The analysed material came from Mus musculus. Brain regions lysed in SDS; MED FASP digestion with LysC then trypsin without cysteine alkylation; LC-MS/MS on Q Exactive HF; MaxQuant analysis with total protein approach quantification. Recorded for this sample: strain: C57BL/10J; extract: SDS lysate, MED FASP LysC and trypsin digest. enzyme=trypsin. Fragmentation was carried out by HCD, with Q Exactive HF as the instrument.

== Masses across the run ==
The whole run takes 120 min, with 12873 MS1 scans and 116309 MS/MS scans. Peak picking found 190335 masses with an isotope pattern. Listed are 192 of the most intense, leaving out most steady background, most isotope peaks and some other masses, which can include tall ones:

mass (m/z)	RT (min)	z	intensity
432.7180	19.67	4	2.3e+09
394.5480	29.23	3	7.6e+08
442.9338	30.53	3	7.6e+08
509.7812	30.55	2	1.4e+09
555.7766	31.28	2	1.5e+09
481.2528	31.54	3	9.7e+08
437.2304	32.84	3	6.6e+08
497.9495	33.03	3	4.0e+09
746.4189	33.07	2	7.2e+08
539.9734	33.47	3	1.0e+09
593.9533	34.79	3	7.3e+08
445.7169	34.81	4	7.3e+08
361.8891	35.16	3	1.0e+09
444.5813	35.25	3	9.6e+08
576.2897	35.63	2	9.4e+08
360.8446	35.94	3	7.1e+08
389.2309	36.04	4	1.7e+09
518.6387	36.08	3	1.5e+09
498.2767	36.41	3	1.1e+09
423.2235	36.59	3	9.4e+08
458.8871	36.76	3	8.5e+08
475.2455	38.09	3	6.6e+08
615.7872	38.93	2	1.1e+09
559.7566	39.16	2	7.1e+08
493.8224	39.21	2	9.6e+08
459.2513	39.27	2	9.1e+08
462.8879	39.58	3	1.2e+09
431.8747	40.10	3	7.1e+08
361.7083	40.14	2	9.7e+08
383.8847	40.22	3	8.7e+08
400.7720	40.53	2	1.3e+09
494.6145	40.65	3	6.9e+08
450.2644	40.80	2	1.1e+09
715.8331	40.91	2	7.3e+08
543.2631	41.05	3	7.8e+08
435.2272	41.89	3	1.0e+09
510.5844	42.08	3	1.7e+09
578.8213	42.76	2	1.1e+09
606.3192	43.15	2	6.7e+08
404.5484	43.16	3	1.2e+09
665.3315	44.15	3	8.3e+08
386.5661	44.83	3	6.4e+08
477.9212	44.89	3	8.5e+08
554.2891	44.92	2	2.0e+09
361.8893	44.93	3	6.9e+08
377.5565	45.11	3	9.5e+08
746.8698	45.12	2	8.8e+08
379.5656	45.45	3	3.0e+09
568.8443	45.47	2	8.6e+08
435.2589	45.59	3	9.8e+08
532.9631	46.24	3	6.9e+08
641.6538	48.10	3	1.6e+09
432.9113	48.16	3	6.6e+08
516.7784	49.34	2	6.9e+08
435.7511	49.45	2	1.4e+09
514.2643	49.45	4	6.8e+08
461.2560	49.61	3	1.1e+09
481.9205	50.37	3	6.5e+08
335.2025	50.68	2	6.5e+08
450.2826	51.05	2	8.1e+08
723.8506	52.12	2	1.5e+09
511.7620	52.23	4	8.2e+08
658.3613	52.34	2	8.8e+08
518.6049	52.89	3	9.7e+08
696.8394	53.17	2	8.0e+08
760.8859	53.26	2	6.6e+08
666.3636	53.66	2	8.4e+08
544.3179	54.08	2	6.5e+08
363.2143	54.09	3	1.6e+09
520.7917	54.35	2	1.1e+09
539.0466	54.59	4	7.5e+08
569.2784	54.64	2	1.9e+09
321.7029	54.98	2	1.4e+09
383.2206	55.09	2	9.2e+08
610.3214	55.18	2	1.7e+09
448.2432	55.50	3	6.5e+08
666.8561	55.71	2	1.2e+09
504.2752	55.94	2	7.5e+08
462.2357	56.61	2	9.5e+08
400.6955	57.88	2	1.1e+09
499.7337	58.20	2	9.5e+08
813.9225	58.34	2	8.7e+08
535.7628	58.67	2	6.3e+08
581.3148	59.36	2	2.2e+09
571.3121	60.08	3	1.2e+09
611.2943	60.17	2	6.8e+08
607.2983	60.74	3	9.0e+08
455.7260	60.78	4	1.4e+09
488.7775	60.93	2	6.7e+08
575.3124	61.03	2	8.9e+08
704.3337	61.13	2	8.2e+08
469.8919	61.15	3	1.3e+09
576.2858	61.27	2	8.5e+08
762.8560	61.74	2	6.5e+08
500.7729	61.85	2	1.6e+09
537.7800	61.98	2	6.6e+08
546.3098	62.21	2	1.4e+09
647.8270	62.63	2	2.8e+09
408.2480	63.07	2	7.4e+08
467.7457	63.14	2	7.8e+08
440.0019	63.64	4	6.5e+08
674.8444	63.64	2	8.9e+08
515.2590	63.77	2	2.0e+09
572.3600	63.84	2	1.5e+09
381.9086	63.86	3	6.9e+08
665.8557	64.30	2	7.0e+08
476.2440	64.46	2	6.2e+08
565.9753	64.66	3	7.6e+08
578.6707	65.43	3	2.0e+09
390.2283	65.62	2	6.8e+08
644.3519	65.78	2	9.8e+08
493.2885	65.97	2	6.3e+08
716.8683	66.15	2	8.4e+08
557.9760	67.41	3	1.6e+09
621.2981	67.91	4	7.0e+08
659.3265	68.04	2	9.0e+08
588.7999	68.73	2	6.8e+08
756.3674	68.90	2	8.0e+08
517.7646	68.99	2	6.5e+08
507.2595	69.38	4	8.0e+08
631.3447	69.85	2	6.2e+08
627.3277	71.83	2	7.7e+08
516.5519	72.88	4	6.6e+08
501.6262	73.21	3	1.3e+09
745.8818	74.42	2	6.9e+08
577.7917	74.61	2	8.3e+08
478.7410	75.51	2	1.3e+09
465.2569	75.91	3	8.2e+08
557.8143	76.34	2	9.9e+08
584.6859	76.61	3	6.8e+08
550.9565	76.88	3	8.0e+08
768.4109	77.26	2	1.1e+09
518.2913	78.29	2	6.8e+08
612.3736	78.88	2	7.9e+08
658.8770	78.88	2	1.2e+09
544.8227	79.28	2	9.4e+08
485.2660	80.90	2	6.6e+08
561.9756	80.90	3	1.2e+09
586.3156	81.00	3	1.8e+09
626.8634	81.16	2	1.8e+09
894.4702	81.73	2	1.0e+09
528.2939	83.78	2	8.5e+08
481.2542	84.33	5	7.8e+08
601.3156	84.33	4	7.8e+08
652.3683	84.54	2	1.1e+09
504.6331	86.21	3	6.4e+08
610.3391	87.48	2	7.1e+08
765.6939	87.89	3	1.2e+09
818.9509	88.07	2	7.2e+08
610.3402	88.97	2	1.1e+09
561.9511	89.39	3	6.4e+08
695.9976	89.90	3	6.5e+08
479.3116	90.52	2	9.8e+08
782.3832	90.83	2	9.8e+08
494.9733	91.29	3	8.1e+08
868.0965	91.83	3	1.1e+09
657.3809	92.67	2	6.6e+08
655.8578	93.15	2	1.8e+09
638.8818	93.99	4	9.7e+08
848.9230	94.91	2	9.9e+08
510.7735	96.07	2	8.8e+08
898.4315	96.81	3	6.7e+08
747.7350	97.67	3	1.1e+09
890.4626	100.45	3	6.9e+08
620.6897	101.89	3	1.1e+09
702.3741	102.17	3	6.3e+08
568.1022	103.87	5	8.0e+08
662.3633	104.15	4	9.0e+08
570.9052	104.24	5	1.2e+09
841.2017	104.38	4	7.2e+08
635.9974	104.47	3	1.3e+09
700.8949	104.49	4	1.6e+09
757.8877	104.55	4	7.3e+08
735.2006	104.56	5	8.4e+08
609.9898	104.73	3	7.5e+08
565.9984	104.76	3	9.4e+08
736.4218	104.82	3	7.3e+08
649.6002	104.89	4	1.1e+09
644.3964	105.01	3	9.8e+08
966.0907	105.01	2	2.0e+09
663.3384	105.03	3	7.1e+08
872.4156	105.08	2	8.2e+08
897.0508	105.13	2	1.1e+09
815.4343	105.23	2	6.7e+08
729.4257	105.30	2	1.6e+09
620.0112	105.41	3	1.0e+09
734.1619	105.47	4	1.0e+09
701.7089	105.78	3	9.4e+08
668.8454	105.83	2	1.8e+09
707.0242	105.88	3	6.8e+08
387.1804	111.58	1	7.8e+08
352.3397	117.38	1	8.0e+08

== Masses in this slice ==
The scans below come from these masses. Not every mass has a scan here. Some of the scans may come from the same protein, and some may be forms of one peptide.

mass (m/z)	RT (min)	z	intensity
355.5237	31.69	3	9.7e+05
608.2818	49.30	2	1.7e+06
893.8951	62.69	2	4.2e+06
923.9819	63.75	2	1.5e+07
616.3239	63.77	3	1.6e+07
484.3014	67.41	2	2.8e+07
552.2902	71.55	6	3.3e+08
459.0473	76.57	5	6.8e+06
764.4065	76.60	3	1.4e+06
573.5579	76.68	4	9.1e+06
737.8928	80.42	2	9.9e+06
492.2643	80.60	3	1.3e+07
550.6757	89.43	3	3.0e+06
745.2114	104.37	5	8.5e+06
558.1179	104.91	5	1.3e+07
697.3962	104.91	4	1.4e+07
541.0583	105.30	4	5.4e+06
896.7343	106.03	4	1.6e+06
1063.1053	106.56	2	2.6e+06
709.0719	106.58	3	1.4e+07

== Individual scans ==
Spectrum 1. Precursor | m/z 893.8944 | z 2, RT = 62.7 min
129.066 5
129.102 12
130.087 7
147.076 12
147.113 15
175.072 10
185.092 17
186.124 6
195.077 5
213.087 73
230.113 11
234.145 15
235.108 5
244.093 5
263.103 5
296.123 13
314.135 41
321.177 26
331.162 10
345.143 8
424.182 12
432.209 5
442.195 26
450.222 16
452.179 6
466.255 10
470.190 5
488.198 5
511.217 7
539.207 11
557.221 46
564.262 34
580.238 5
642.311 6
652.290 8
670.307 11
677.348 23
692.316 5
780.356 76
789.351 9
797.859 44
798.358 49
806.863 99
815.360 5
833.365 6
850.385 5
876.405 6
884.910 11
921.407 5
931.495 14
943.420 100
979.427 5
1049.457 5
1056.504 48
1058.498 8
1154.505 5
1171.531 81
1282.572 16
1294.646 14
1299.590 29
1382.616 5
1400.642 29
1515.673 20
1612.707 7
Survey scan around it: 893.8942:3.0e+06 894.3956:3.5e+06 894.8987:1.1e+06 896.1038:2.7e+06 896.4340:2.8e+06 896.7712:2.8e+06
Peptide candidates: {"SSPDTQDLYCLNESSK": 0.99}
Annotated peaks: 129.10 y1-H2O, 130.09 y1-NH3, 147.08 a2, 147.11 y1, 175.07 b2, 185.09 internal SP, 213.09 internal PD, 230.11 internal TQ, 234.15 y2, 244.09 internal QD, 296.12 internal PDT-H2O, 314.14 internal PDT, 321.18 y3, 345.14 internal DTQ, 432.21 y4-H2O, 442.20 internal PDTQ, 450.22 y4, 470.19 b5-H2O, 488.20 b5, 557.22 internal PDTQD, 564.26 y5, 670.31 internal PDTQDL, 677.35 y6, 692.32 y12-NH3 2+, 780.36 y7, 797.86 y14-H2O 2+, 798.36 y14-H2O 2+ 13C, 806.86 y14 2+, 850.39 y15 2+, 943.42 y8, 1056.50 y9, 1154.51 y10-NH3, 1171.53 y10, 1282.57 y11-NH3, 1299.59 y11, 1382.62 y12-H2O, 1400.64 y12, 1515.67 y13, 1612.71 y14

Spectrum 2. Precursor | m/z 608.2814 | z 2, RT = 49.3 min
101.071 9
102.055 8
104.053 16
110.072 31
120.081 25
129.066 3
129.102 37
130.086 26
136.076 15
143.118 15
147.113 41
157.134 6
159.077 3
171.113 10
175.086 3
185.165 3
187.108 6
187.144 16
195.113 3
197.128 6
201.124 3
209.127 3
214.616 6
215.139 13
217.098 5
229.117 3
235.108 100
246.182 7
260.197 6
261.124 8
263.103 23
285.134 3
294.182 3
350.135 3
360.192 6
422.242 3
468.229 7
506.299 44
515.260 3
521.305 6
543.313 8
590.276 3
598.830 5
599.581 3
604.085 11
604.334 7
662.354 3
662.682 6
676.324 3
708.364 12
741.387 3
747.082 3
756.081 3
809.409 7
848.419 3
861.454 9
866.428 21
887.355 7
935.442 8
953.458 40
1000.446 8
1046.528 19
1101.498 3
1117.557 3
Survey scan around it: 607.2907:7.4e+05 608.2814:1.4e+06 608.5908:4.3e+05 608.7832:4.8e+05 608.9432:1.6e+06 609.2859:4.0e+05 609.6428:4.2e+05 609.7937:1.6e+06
Peptide candidates: {"DFSGTSDPYVK": 0.99}
Annotated peaks: 120.08 imm(F), 129.10 y1-H2O, 130.09 y1-NH3, 136.08 imm(Y), 147.11 y1, 159.08 internal GT, 235.11 a2, 246.18 y2, 261.12 internal PY, 263.10 b2, 350.14 b3, 360.19 internal PYV, 468.23 y9-H2O 2+, 506.30 y4, 708.36 y6, 809.41 y7, 848.42 y8-H2O, 866.43 y8, 935.44 y9-H2O, 953.46 y9

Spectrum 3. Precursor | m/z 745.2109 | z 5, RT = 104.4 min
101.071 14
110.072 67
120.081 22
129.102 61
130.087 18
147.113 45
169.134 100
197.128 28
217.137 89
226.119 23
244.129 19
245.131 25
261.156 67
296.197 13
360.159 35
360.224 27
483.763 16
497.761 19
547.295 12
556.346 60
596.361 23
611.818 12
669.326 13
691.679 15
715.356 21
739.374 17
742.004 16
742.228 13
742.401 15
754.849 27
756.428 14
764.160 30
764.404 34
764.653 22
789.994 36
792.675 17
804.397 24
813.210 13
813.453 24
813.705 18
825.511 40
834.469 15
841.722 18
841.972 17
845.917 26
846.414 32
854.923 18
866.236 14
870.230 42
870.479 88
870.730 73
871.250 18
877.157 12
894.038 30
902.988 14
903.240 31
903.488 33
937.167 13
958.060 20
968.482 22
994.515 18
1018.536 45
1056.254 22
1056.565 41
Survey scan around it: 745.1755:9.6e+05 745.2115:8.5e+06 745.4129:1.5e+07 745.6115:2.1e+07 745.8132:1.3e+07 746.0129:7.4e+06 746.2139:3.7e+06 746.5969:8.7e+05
Peptide candidates: {"LMDLLDRHVEDGNVTVQHAALSALRNLAIPVVNK": 0.99}
Annotated peaks: 101.07 imm(Q), 110.07 imm(H), 129.10 y1-H2O, 130.09 y1-NH3, 147.11 y1, 169.13 internal PV-CO, 197.13 internal PV, 217.14 a2, 244.13 y2-NH3, 245.13 b2, 261.16 y2, 296.20 internal PVV, 360.16 b3, 360.22 y3, 497.76 b8 2+, 547.30 b9 2+, 556.35 y5, 596.36 y17 3+, 611.82 b10 2+, 669.33 b11 2+, 691.68 b18 3+, 715.36 b19 3+, 789.99 y15 2+, 804.40 b14 2+, 825.51 y16 2+, 845.92 b15-H2O 2+, 846.41 b15-NH3 2+, 854.92 b15 2+, 877.16 y25 3+, 894.04 y17 2+, 958.06 y18 2+, 968.48 b17 2+, 994.52 b8, 1018.54 b28 3+

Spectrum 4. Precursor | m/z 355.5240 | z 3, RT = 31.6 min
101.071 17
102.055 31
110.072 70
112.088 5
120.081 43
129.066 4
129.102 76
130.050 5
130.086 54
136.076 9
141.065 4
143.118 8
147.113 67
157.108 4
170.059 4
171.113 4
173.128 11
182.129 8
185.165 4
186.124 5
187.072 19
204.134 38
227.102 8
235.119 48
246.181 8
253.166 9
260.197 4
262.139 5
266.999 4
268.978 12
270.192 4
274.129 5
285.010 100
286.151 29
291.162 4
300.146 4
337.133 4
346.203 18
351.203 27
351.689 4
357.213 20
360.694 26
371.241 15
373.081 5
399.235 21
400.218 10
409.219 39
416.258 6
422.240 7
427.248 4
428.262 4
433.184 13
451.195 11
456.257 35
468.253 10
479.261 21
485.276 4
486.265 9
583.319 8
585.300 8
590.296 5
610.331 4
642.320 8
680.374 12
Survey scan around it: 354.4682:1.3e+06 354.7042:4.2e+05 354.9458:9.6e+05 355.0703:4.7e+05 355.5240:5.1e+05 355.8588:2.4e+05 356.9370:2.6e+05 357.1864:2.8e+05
Peptide candidates: {"RELGEGAFGK picked at isotope +1": 0.99}
Annotated peaks: 102.06 imm(E), 112.09 imm(R-NH3), 120.08 imm(F), 129.10 y1-H2O, 130.09 y1-NH3, 147.11 y1, 186.12 y2-H2O, 204.13 y2, 286.15 b2, 351.20 y3, 371.24 a3, 399.24 b3, 422.24 y4, 428.26 a4, 456.26 b4, 479.26 y5, 585.30 b5, 590.30 y6-H2O, 642.32 b6

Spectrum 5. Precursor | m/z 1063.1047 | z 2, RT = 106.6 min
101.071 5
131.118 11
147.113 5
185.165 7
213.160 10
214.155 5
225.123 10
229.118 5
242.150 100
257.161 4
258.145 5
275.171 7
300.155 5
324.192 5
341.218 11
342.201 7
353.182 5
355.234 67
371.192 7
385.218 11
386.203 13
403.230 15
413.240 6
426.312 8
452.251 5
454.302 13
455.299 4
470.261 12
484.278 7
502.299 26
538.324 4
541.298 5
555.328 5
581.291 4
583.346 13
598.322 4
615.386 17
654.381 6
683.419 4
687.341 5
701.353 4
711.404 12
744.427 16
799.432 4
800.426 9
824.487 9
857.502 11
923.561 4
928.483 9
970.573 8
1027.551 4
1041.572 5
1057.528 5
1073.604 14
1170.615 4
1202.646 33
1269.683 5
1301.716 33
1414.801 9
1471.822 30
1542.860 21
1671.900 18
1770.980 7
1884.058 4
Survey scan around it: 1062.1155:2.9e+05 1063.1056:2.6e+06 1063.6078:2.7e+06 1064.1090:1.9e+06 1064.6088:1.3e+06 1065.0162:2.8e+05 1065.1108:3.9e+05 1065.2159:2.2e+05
Peptide candidates: {"LQLVEAGLVECLLEIVQQK": 0.99}
Annotated peaks: 101.07 imm(Q), 147.11 y1, 185.17 internal LV-CO, 213.16 internal LV, 214.16 a2, 225.12 b2-NH3, 229.12 internal VE, 242.15 b2, 257.16 y2-H2O, 258.15 y2-NH3, 275.17 y2, 300.16 internal VEA, 324.19 internal LVE-H2O, 341.22 internal QLV, 342.20 internal LVE, 355.23 b3, 371.19 internal EAGL, 385.22 y3-H2O, 386.20 y3-NH3, 403.23 y3, 413.24 internal LVEA, 454.30 b4, 470.26 internal QLVE, 502.30 y4, 583.35 b5, 615.39 y5, 654.38 b6, 711.40 b7, 744.43 y6, 824.49 b8, 857.50 y7, 923.56 b9, 1073.60 y9, 1202.65 y10, 1301.72 y11, 1414.80 y12, 1471.82 y13, 1542.86 y14, 1671.90 y15, 1770.98 y16, 1884.06 y17

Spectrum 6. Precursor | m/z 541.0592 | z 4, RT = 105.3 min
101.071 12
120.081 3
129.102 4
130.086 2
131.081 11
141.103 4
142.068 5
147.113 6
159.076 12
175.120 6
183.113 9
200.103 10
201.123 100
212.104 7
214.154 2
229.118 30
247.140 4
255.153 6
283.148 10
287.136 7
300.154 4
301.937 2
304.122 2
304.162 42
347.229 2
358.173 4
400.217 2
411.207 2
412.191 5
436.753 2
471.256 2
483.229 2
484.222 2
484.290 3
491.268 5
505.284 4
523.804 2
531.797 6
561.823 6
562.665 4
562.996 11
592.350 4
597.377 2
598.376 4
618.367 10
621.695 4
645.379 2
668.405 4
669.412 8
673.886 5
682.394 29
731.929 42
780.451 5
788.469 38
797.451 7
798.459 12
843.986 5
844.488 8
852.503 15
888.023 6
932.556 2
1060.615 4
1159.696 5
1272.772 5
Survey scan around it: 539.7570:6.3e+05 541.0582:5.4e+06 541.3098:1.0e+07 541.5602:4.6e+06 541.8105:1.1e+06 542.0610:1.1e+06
Peptide candidates: {"DLASAQLVQILHRLLADER": 0.99}
Annotated peaks: 101.07 imm(Q), 131.08 internal AS-CO, 159.08 internal AS, 175.12 y1, 200.10 internal AQ, 201.12 a2, 229.12 b2, 287.14 y2-NH3, 300.15 b3, 304.16 y2, 358.17 internal ASAQ, 400.22 internal SAQL, 436.75 y7 2+, 505.28 y8 2+, 561.82 y9 2+, 592.35 y15 3+, 618.37 y10 2+, 673.89 y11-NH3 2+, 682.39 y11 2+, 731.93 y12 2+, 788.47 y13 2+, 843.99 y14-NH3 2+, 844.49 y14-NH3 2+ 13C, 852.50 y14 2+, 888.02 y15 2+

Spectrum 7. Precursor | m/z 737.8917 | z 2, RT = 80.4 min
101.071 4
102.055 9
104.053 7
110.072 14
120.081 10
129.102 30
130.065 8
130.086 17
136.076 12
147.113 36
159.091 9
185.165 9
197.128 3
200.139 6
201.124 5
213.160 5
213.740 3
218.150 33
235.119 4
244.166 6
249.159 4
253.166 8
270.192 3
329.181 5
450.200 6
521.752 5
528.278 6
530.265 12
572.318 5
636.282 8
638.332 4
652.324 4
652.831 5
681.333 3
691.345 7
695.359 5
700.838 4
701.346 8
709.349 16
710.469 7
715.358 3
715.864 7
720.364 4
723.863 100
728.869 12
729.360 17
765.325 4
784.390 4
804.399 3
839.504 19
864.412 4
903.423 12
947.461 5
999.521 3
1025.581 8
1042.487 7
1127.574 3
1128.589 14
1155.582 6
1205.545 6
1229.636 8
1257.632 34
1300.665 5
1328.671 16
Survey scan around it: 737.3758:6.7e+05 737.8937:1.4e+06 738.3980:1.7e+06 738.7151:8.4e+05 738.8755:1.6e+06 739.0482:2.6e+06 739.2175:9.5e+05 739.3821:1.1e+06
Peptide candidates: {"LVERLVEWCEAK": 0.99}
Annotated peaks: 102.06 imm(E), 129.10 y1-H2O, 130.09 y1-NH3, 147.11 y1, 159.09 imm(W), 185.17 a2, 200.14 y2-H2O, 201.12 y2-NH3, 213.16 b2, 218.15 y2, 329.18 y3-H2O, 450.20 y4, 636.28 y5, 765.33 y6, 839.50 b7, 1025.58 b8, 1128.59 b9, 1229.64 a10, 1257.63 b10, 1328.67 b11

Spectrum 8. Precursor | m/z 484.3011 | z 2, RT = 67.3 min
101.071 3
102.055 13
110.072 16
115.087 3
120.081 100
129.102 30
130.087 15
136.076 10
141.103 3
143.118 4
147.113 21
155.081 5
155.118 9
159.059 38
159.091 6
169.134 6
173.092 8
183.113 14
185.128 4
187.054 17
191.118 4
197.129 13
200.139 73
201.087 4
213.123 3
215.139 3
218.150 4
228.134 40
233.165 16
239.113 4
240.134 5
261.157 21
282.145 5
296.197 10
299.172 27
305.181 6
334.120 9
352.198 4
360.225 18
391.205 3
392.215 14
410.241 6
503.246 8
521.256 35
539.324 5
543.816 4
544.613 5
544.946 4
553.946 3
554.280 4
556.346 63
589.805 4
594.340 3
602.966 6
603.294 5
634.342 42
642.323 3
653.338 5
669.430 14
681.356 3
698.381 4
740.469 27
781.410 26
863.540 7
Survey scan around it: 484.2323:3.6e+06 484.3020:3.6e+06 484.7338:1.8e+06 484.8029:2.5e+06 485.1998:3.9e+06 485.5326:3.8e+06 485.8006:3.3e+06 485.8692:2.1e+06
Relative to scan 3, this peptide measures about 2754.43 Da lighter. The peaks in common include that scan's y1, y2, y3 and y5.
Peptide candidates: {"NLAIPVVNK": 0.99}
Annotated peaks: 129.10 y1-H2O, 130.09 y1-NH3, 147.11 y1, 200.14 a2, 228.13 b2, 261.16 y2, 282.15 b3-NH3, 296.20 internal PVV, 299.17 b3, 360.23 y3, 410.24 internal PVVN, 539.32 y5-NH3, 556.35 y5, 669.43 y6, 740.47 y7

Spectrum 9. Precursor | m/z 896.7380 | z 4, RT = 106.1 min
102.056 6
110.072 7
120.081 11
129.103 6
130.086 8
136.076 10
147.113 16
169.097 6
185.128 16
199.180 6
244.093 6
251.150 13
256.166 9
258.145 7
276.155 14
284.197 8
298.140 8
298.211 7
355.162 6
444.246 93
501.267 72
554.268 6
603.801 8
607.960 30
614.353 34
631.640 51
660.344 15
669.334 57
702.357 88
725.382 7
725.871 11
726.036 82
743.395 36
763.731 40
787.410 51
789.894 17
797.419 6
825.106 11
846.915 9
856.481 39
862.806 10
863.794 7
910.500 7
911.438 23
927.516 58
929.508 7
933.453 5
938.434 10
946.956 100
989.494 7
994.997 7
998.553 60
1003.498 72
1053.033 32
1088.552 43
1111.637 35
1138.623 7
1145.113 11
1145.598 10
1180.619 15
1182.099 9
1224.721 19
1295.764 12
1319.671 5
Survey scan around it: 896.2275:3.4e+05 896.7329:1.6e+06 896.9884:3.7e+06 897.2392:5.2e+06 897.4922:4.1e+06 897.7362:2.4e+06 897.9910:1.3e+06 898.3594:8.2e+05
Peptide candidates: {"HLVTMATSEHVIMQNEALVALALIAALELGPAEK": 0.99}
Annotated peaks: 102.06 imm(E), 110.07 imm(H), 129.10 y1-H2O, 130.09 y1-NH3, 147.11 y1, 169.10 internal PA, 185.13 internal AL, 244.09 internal NE, 251.15 b2, 256.17 internal ALA, 258.15 y2-H2O, 276.16 y2, 284.20 internal ALV, 298.14 internal PAE, 298.21 internal LAL, 355.16 internal GPAE, 444.25 y4, 501.27 y5, 554.27 b10 2+, 603.80 b11 2+, 607.96 b16 3+, 614.35 y6, 631.64 b17 3+, 660.34 b12 2+, 669.33 b18 3+, 702.36 b19 3+, 725.38 y7-H2O, 725.87 b13 2+, 726.04 b20 3+, 743.40 y7, 763.73 b21 3+, 787.41 b22 3+, 789.89 b14 2+, 825.11 b23 3+, 846.92 b15 2+, 856.48 y8, 862.81 b24 3+, 911.44 b16 2+, 927.52 y9, 938.43 b17-NH3 2+, 946.96 b17 2+, 998.55 y10, 1003.50 b18 2+, 1053.03 b19 2+, 1088.55 b20 2+, 1111.64 y11, 1180.62 b22 2+, 1224.72 y12, 1295.76 y13, 1319.67 b12

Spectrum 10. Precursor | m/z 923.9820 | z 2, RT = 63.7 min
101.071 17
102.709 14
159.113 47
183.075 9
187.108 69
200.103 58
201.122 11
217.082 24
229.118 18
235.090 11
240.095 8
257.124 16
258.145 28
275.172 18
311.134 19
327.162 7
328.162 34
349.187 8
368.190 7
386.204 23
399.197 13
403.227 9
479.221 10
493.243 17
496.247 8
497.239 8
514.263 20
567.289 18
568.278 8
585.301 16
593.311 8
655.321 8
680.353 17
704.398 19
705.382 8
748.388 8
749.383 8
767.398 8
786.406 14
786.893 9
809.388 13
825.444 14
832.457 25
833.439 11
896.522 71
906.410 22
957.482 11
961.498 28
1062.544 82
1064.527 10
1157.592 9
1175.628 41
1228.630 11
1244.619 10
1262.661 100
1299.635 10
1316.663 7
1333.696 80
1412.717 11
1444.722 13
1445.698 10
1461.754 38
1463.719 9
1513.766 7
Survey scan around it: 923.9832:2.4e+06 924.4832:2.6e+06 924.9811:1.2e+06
Peptide candidates: {"SVAQQASLTEQRLTVES": 0.99}
Annotated peaks: 101.07 imm(Q), 159.11 a2, 187.11 b2, 200.10 internal AQ, 201.12 internal SL, 217.08 y2-H2O, 229.12 internal VE, 235.09 y2, 257.12 internal QQ, 258.15 b3, 328.16 internal AQQ, 368.19 b4-H2O, 386.20 b4, 399.20 internal AQQA, 497.24 b5-NH3, 514.26 b5, 567.29 b6-H2O, 568.28 b6-NH3, 585.30 b6, 704.40 y6, 786.41 y14-H2O 2+, 786.89 y14-NH3 2+, 832.46 y7, 961.50 y8, 1062.54 y9, 1175.63 y10, 1262.66 y11, 1316.66 y12-NH3, 1333.70 y12, 1444.72 y13-NH3, 1461.75 y13

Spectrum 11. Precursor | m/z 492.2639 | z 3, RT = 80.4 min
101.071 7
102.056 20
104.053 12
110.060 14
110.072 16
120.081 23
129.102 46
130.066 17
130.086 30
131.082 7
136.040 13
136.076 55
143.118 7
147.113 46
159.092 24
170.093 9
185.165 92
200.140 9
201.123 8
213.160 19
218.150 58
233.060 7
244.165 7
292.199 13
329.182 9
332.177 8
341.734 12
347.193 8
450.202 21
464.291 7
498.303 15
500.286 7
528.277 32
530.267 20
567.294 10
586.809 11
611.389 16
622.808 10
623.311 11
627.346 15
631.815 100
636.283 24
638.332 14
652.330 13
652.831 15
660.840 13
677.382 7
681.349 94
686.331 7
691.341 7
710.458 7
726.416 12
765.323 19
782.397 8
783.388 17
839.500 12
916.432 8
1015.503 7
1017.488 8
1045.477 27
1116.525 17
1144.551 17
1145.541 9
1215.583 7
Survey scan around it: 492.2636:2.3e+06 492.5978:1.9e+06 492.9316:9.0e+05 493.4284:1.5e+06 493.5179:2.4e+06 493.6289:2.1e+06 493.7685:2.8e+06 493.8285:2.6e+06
The same neutral mass as scan 7, at another charge and at about the same time. Shared peaks include that scan's b2, b7, y1, y2, y4, y5 and y6.
Peptide candidates: {"LVERLVEWCEAK": 0.99}
Annotated peaks: 102.06 imm(E), 129.10 y1-H2O, 130.09 y1-NH3, 147.11 y1, 159.09 imm(W), 185.17 a2, 200.14 y2-H2O, 201.12 y2-NH3, 213.16 b2, 218.15 y2, 233.06 internal CE, 329.18 y3-H2O, 347.19 y3, 450.20 y4, 498.30 b4, 567.29 y9 2+, 611.39 b5, 622.81 y10-H2O 2+, 623.31 y10-H2O 2+ 13C, 631.82 y10 2+, 636.28 y5, 681.35 y11 2+, 710.46 b6, 765.32 y6, 839.50 b7

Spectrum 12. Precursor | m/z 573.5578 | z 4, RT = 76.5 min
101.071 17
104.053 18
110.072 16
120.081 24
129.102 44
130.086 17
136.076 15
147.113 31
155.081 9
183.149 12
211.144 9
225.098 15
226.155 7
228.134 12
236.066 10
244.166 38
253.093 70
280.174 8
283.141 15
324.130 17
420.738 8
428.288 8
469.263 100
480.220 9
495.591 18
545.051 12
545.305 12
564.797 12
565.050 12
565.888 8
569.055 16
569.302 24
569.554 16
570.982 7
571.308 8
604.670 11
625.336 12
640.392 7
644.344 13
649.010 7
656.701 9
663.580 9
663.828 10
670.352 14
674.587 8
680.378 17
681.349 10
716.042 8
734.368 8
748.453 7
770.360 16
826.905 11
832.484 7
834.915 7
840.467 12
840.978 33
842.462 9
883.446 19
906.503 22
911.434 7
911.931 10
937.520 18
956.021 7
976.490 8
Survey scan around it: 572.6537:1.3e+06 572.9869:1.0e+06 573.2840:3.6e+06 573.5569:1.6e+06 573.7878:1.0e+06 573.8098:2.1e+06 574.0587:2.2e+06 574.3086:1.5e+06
Peptide candidates: {"DHAGVMGESNRLLSALIRHSK": 0.90}
Annotated peaks: 104.05 imm(M), 110.07 imm(H), 129.10 y1-H2O, 130.09 y1-NH3, 147.11 y1, 225.10 a2, 228.13 internal AGV, 253.09 b2, 324.13 b3, 480.22 b5, 569.06 precursor-H2O 4+, 569.30 precursor-NH3 4+, 569.55 precursor-NH3 4+ 13C, 604.67 y16 3+, 640.39 y5, 656.70 y18 3+, 680.38 y19 3+, 840.98 y15 2+, 906.50 y16 2+, 956.02 y17 2+

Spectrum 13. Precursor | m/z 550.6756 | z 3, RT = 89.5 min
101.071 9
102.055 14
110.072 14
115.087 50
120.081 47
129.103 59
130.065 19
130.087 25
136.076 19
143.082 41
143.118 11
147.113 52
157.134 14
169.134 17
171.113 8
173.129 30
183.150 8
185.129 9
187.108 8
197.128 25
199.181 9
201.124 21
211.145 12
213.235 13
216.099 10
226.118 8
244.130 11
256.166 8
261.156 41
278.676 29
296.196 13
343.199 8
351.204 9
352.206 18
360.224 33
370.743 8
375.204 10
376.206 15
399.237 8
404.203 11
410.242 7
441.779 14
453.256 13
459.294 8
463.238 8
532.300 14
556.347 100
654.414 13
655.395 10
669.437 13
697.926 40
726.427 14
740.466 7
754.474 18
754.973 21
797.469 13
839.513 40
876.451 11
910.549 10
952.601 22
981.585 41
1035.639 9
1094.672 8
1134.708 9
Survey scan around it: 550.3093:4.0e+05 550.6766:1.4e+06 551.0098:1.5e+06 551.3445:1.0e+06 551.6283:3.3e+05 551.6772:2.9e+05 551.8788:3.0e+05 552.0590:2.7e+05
Against scan 8, the neutral mass is about 682.42 Da heavier. Shared peaks include scan 8's y1, y2, y3, y5, y6 and y7. Shifted by that mass: scan 8's b2 to 910.55 (b9 here), b3 to 981.59 (b10 here).
Peptide candidates: {"AALSALRNLAIPVVNK": 0.99}
Annotated peaks: 115.09 a2, 129.10 y1-H2O, 130.09 y1-NH3, 143.08 b2, 147.11 y1, 157.13 internal AL-CO, 169.13 internal PV-CO, 173.13 internal LS-CO, 183.15 internal IP-CO, 185.13 internal AL, 197.13 internal PV, 201.12 internal LS, 211.15 internal IP, 244.13 y2-NH3, 256.17 b3, 261.16 y2, 278.68 y5 2+, 296.20 internal PVV, 343.20 b4, 360.22 y3, 370.74 y7 2+, 399.24 b8 2+, 410.24 internal PVVN, 459.29 y4, 556.35 y5, 654.41 y12 2+, 669.44 y6, 697.93 y13 2+, 740.47 y7, 754.47 y14 2+, 754.97 y14 2+ 13C, 797.47 b8, 910.55 b9, 981.59 b10, 1094.67 b11

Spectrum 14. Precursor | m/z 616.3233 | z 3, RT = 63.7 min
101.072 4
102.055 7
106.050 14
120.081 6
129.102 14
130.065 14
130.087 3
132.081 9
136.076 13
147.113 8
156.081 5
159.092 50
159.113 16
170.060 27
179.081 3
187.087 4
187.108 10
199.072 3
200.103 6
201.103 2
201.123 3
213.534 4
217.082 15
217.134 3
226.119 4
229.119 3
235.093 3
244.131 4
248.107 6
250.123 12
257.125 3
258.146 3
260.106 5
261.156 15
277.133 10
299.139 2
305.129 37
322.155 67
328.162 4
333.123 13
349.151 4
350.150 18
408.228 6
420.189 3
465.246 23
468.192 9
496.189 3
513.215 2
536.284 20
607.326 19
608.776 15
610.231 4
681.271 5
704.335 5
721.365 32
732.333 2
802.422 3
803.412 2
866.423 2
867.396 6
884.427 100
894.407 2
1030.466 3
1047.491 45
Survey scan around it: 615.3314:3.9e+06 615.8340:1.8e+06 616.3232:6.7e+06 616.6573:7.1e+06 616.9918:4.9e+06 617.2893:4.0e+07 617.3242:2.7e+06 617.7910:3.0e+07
Same neutral mass as scan 10, in a different charge state and at about the same time. Shared peaks include that scan's b2, b3 and y2.
Peptide candidates: {"SVAQQASLTEQRLTVES": 0.90}
Annotated peaks: 101.07 imm(Q), 102.06 imm(E), 106.05 y1, 159.11 a2, 187.11 b2, 217.08 y2-H2O, 235.09 y2, 258.15 b3
Likely also present: WYYNAAGFNK, charge 2, m/z 617.29; its peaks: 147.11 y1, 261.16 y2, 350.15 b2, 465.25 y4, 513.22 b3, 536.28 y5, 721.37 y7, 884.43 y8, 1047.49 y9

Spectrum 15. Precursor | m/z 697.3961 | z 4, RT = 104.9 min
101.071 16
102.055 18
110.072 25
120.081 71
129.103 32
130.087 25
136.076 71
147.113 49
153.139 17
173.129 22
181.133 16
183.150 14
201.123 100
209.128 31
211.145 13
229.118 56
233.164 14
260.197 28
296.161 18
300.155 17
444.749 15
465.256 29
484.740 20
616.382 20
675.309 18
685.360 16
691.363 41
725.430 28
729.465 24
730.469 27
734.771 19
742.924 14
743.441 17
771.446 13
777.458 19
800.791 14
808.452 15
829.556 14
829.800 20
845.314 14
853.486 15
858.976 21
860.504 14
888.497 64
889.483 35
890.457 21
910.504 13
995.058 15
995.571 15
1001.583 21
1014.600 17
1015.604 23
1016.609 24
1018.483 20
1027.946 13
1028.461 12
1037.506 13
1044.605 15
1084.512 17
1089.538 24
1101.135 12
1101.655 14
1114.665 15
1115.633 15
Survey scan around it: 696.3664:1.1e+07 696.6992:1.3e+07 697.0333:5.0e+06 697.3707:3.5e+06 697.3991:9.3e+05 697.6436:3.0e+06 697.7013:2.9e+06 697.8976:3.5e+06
Against scan 6, the neutral mass is about 625.35 Da heavier. The peaks in common include that scan's b2 and b3. Moved by the same mass, divided by the ion's charge: that scan's y11 2+ to 995.06 (y17 2+ here), y12 2+ to 1044.61 (y18 2+ here), y13 2+ to 1101.14 (y19 2+ here), y15 3+ to 800.79 (y21 3+ here).
Peptide candidates: {"DLASAQLVQILHRLLADERSAPEIK": 0.90}
Annotated peaks: 101.07 imm(Q), 102.06 imm(E), 110.07 imm(H), 129.10 y1-H2O, 130.09 y1-NH3, 147.11 y1, 201.12 a2, 229.12 b2, 260.20 y2, 300.16 b3, 465.26 y8 2+, 771.45 b14-NH3 2+, 800.79 y21 3+, 829.80 y22 3+, 853.49 y23 3+, 995.06 y17 2+, 1044.61 y18 2+, 1101.14 y19 2+, 1115.63 b20 2+

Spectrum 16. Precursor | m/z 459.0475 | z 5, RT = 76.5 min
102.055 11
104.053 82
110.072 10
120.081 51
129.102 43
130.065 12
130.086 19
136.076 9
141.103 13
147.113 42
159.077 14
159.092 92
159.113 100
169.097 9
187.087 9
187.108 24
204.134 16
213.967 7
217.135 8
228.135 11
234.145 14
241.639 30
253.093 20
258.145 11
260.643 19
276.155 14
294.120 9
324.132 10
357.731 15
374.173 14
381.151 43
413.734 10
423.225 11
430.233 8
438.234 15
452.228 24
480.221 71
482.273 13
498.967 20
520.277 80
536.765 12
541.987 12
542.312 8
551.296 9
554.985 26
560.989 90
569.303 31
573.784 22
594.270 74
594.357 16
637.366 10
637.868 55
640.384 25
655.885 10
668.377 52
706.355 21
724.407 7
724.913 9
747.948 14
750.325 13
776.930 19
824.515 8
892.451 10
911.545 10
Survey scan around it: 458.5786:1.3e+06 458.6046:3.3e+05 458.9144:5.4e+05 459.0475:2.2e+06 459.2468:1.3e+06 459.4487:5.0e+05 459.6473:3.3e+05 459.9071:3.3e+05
Same neutral mass as scan 12, at another charge and at about the same time. Shared peaks include that scan's b2, b3, b5, y1 and y5.
Peptide candidates: {"DHAGVMGESNRLLSALIRHSK": 0.99}
Annotated peaks: 102.06 imm(E), 104.05 imm(M), 110.07 imm(H), 129.10 y1-H2O, 130.09 y1-NH3, 147.11 y1, 228.14 internal AGV, 234.15 y2, 253.09 b2, 324.13 b3, 381.15 b4, 452.23 a5, 480.22 b5, 498.97 y13 3+, 541.99 y14 3+, 560.99 y15 3+, 640.38 y5, 747.95 y13 2+, 824.52 y7, 911.55 y8

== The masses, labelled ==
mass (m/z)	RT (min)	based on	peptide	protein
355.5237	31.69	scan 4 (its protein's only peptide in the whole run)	RELGEGAFGK picked at isotope +1	Ntrk2 (or a close relative) (rests on one peptide)
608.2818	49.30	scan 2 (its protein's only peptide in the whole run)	DFSGTSDPYVK	Syt9 (rests on one peptide)
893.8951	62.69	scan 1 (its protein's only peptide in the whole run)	SSPDTQDLYCLNESSK	Ntrk2 (rests on one peptide)
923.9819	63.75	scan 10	SVAQQASLTEQRLTVES	Rap1gds1
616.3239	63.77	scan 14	SVAQQASLTEQRLTVES	Rap1gds1
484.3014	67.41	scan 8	NLAIPVVNK	Rap1gds1
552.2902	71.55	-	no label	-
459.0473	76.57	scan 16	DHAGVMGESNRLLSALIRHSK	Rap1gds1
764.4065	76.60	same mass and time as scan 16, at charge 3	DHAGVMGESNRLLSALIRHSK	Rap1gds1
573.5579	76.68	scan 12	DHAGVMGESNRLLSALIRHSK	Rap1gds1
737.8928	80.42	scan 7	LVERLVEWCEAK	Rap1gds1
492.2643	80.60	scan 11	LVERLVEWCEAK	Rap1gds1
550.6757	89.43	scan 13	AALSALRNLAIPVVNK	Rap1gds1
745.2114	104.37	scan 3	LMDLLDRHVEDGNVTVQHAALSALRNLAIPVVNK	Rap1gds1
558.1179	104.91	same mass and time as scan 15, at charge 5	DLASAQLVQILHRLLADERSAPEIK	Rap1gds1
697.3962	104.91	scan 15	DLASAQLVQILHRLLADERSAPEIK	Rap1gds1
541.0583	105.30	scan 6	DLASAQLVQILHRLLADER	Rap1gds1
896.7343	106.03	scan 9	HLVTMATSEHVIMQNEALVALALIAALELGPAEK	Rap1gds1
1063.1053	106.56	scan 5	LQLVEAGLVECLLEIVQQK	Rap1gds1
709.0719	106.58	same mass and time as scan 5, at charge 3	LQLVEAGLVECLLEIVQQK	Rap1gds1

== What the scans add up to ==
- Scans 1 and 4: 2 peptides of BDNF/NT-3 growth factors receptor (Ntrk2, P15209). These scans cover residues 167-182 and 541-550 of its 821 residues. 1 of the peptides could also come from a close relative.
- Scans 3, 5, 6, 7, 8, 9, 10, 11, 12, 13, 14, 15 and 16: 10 peptides of Rap1 GTPase-GDP dissociation stimulator 1 (Rap1gds1, E9Q912). These scans cover residues 259-277, 362-395, 446-478, 494-552 and 591-607 of its 607 residues.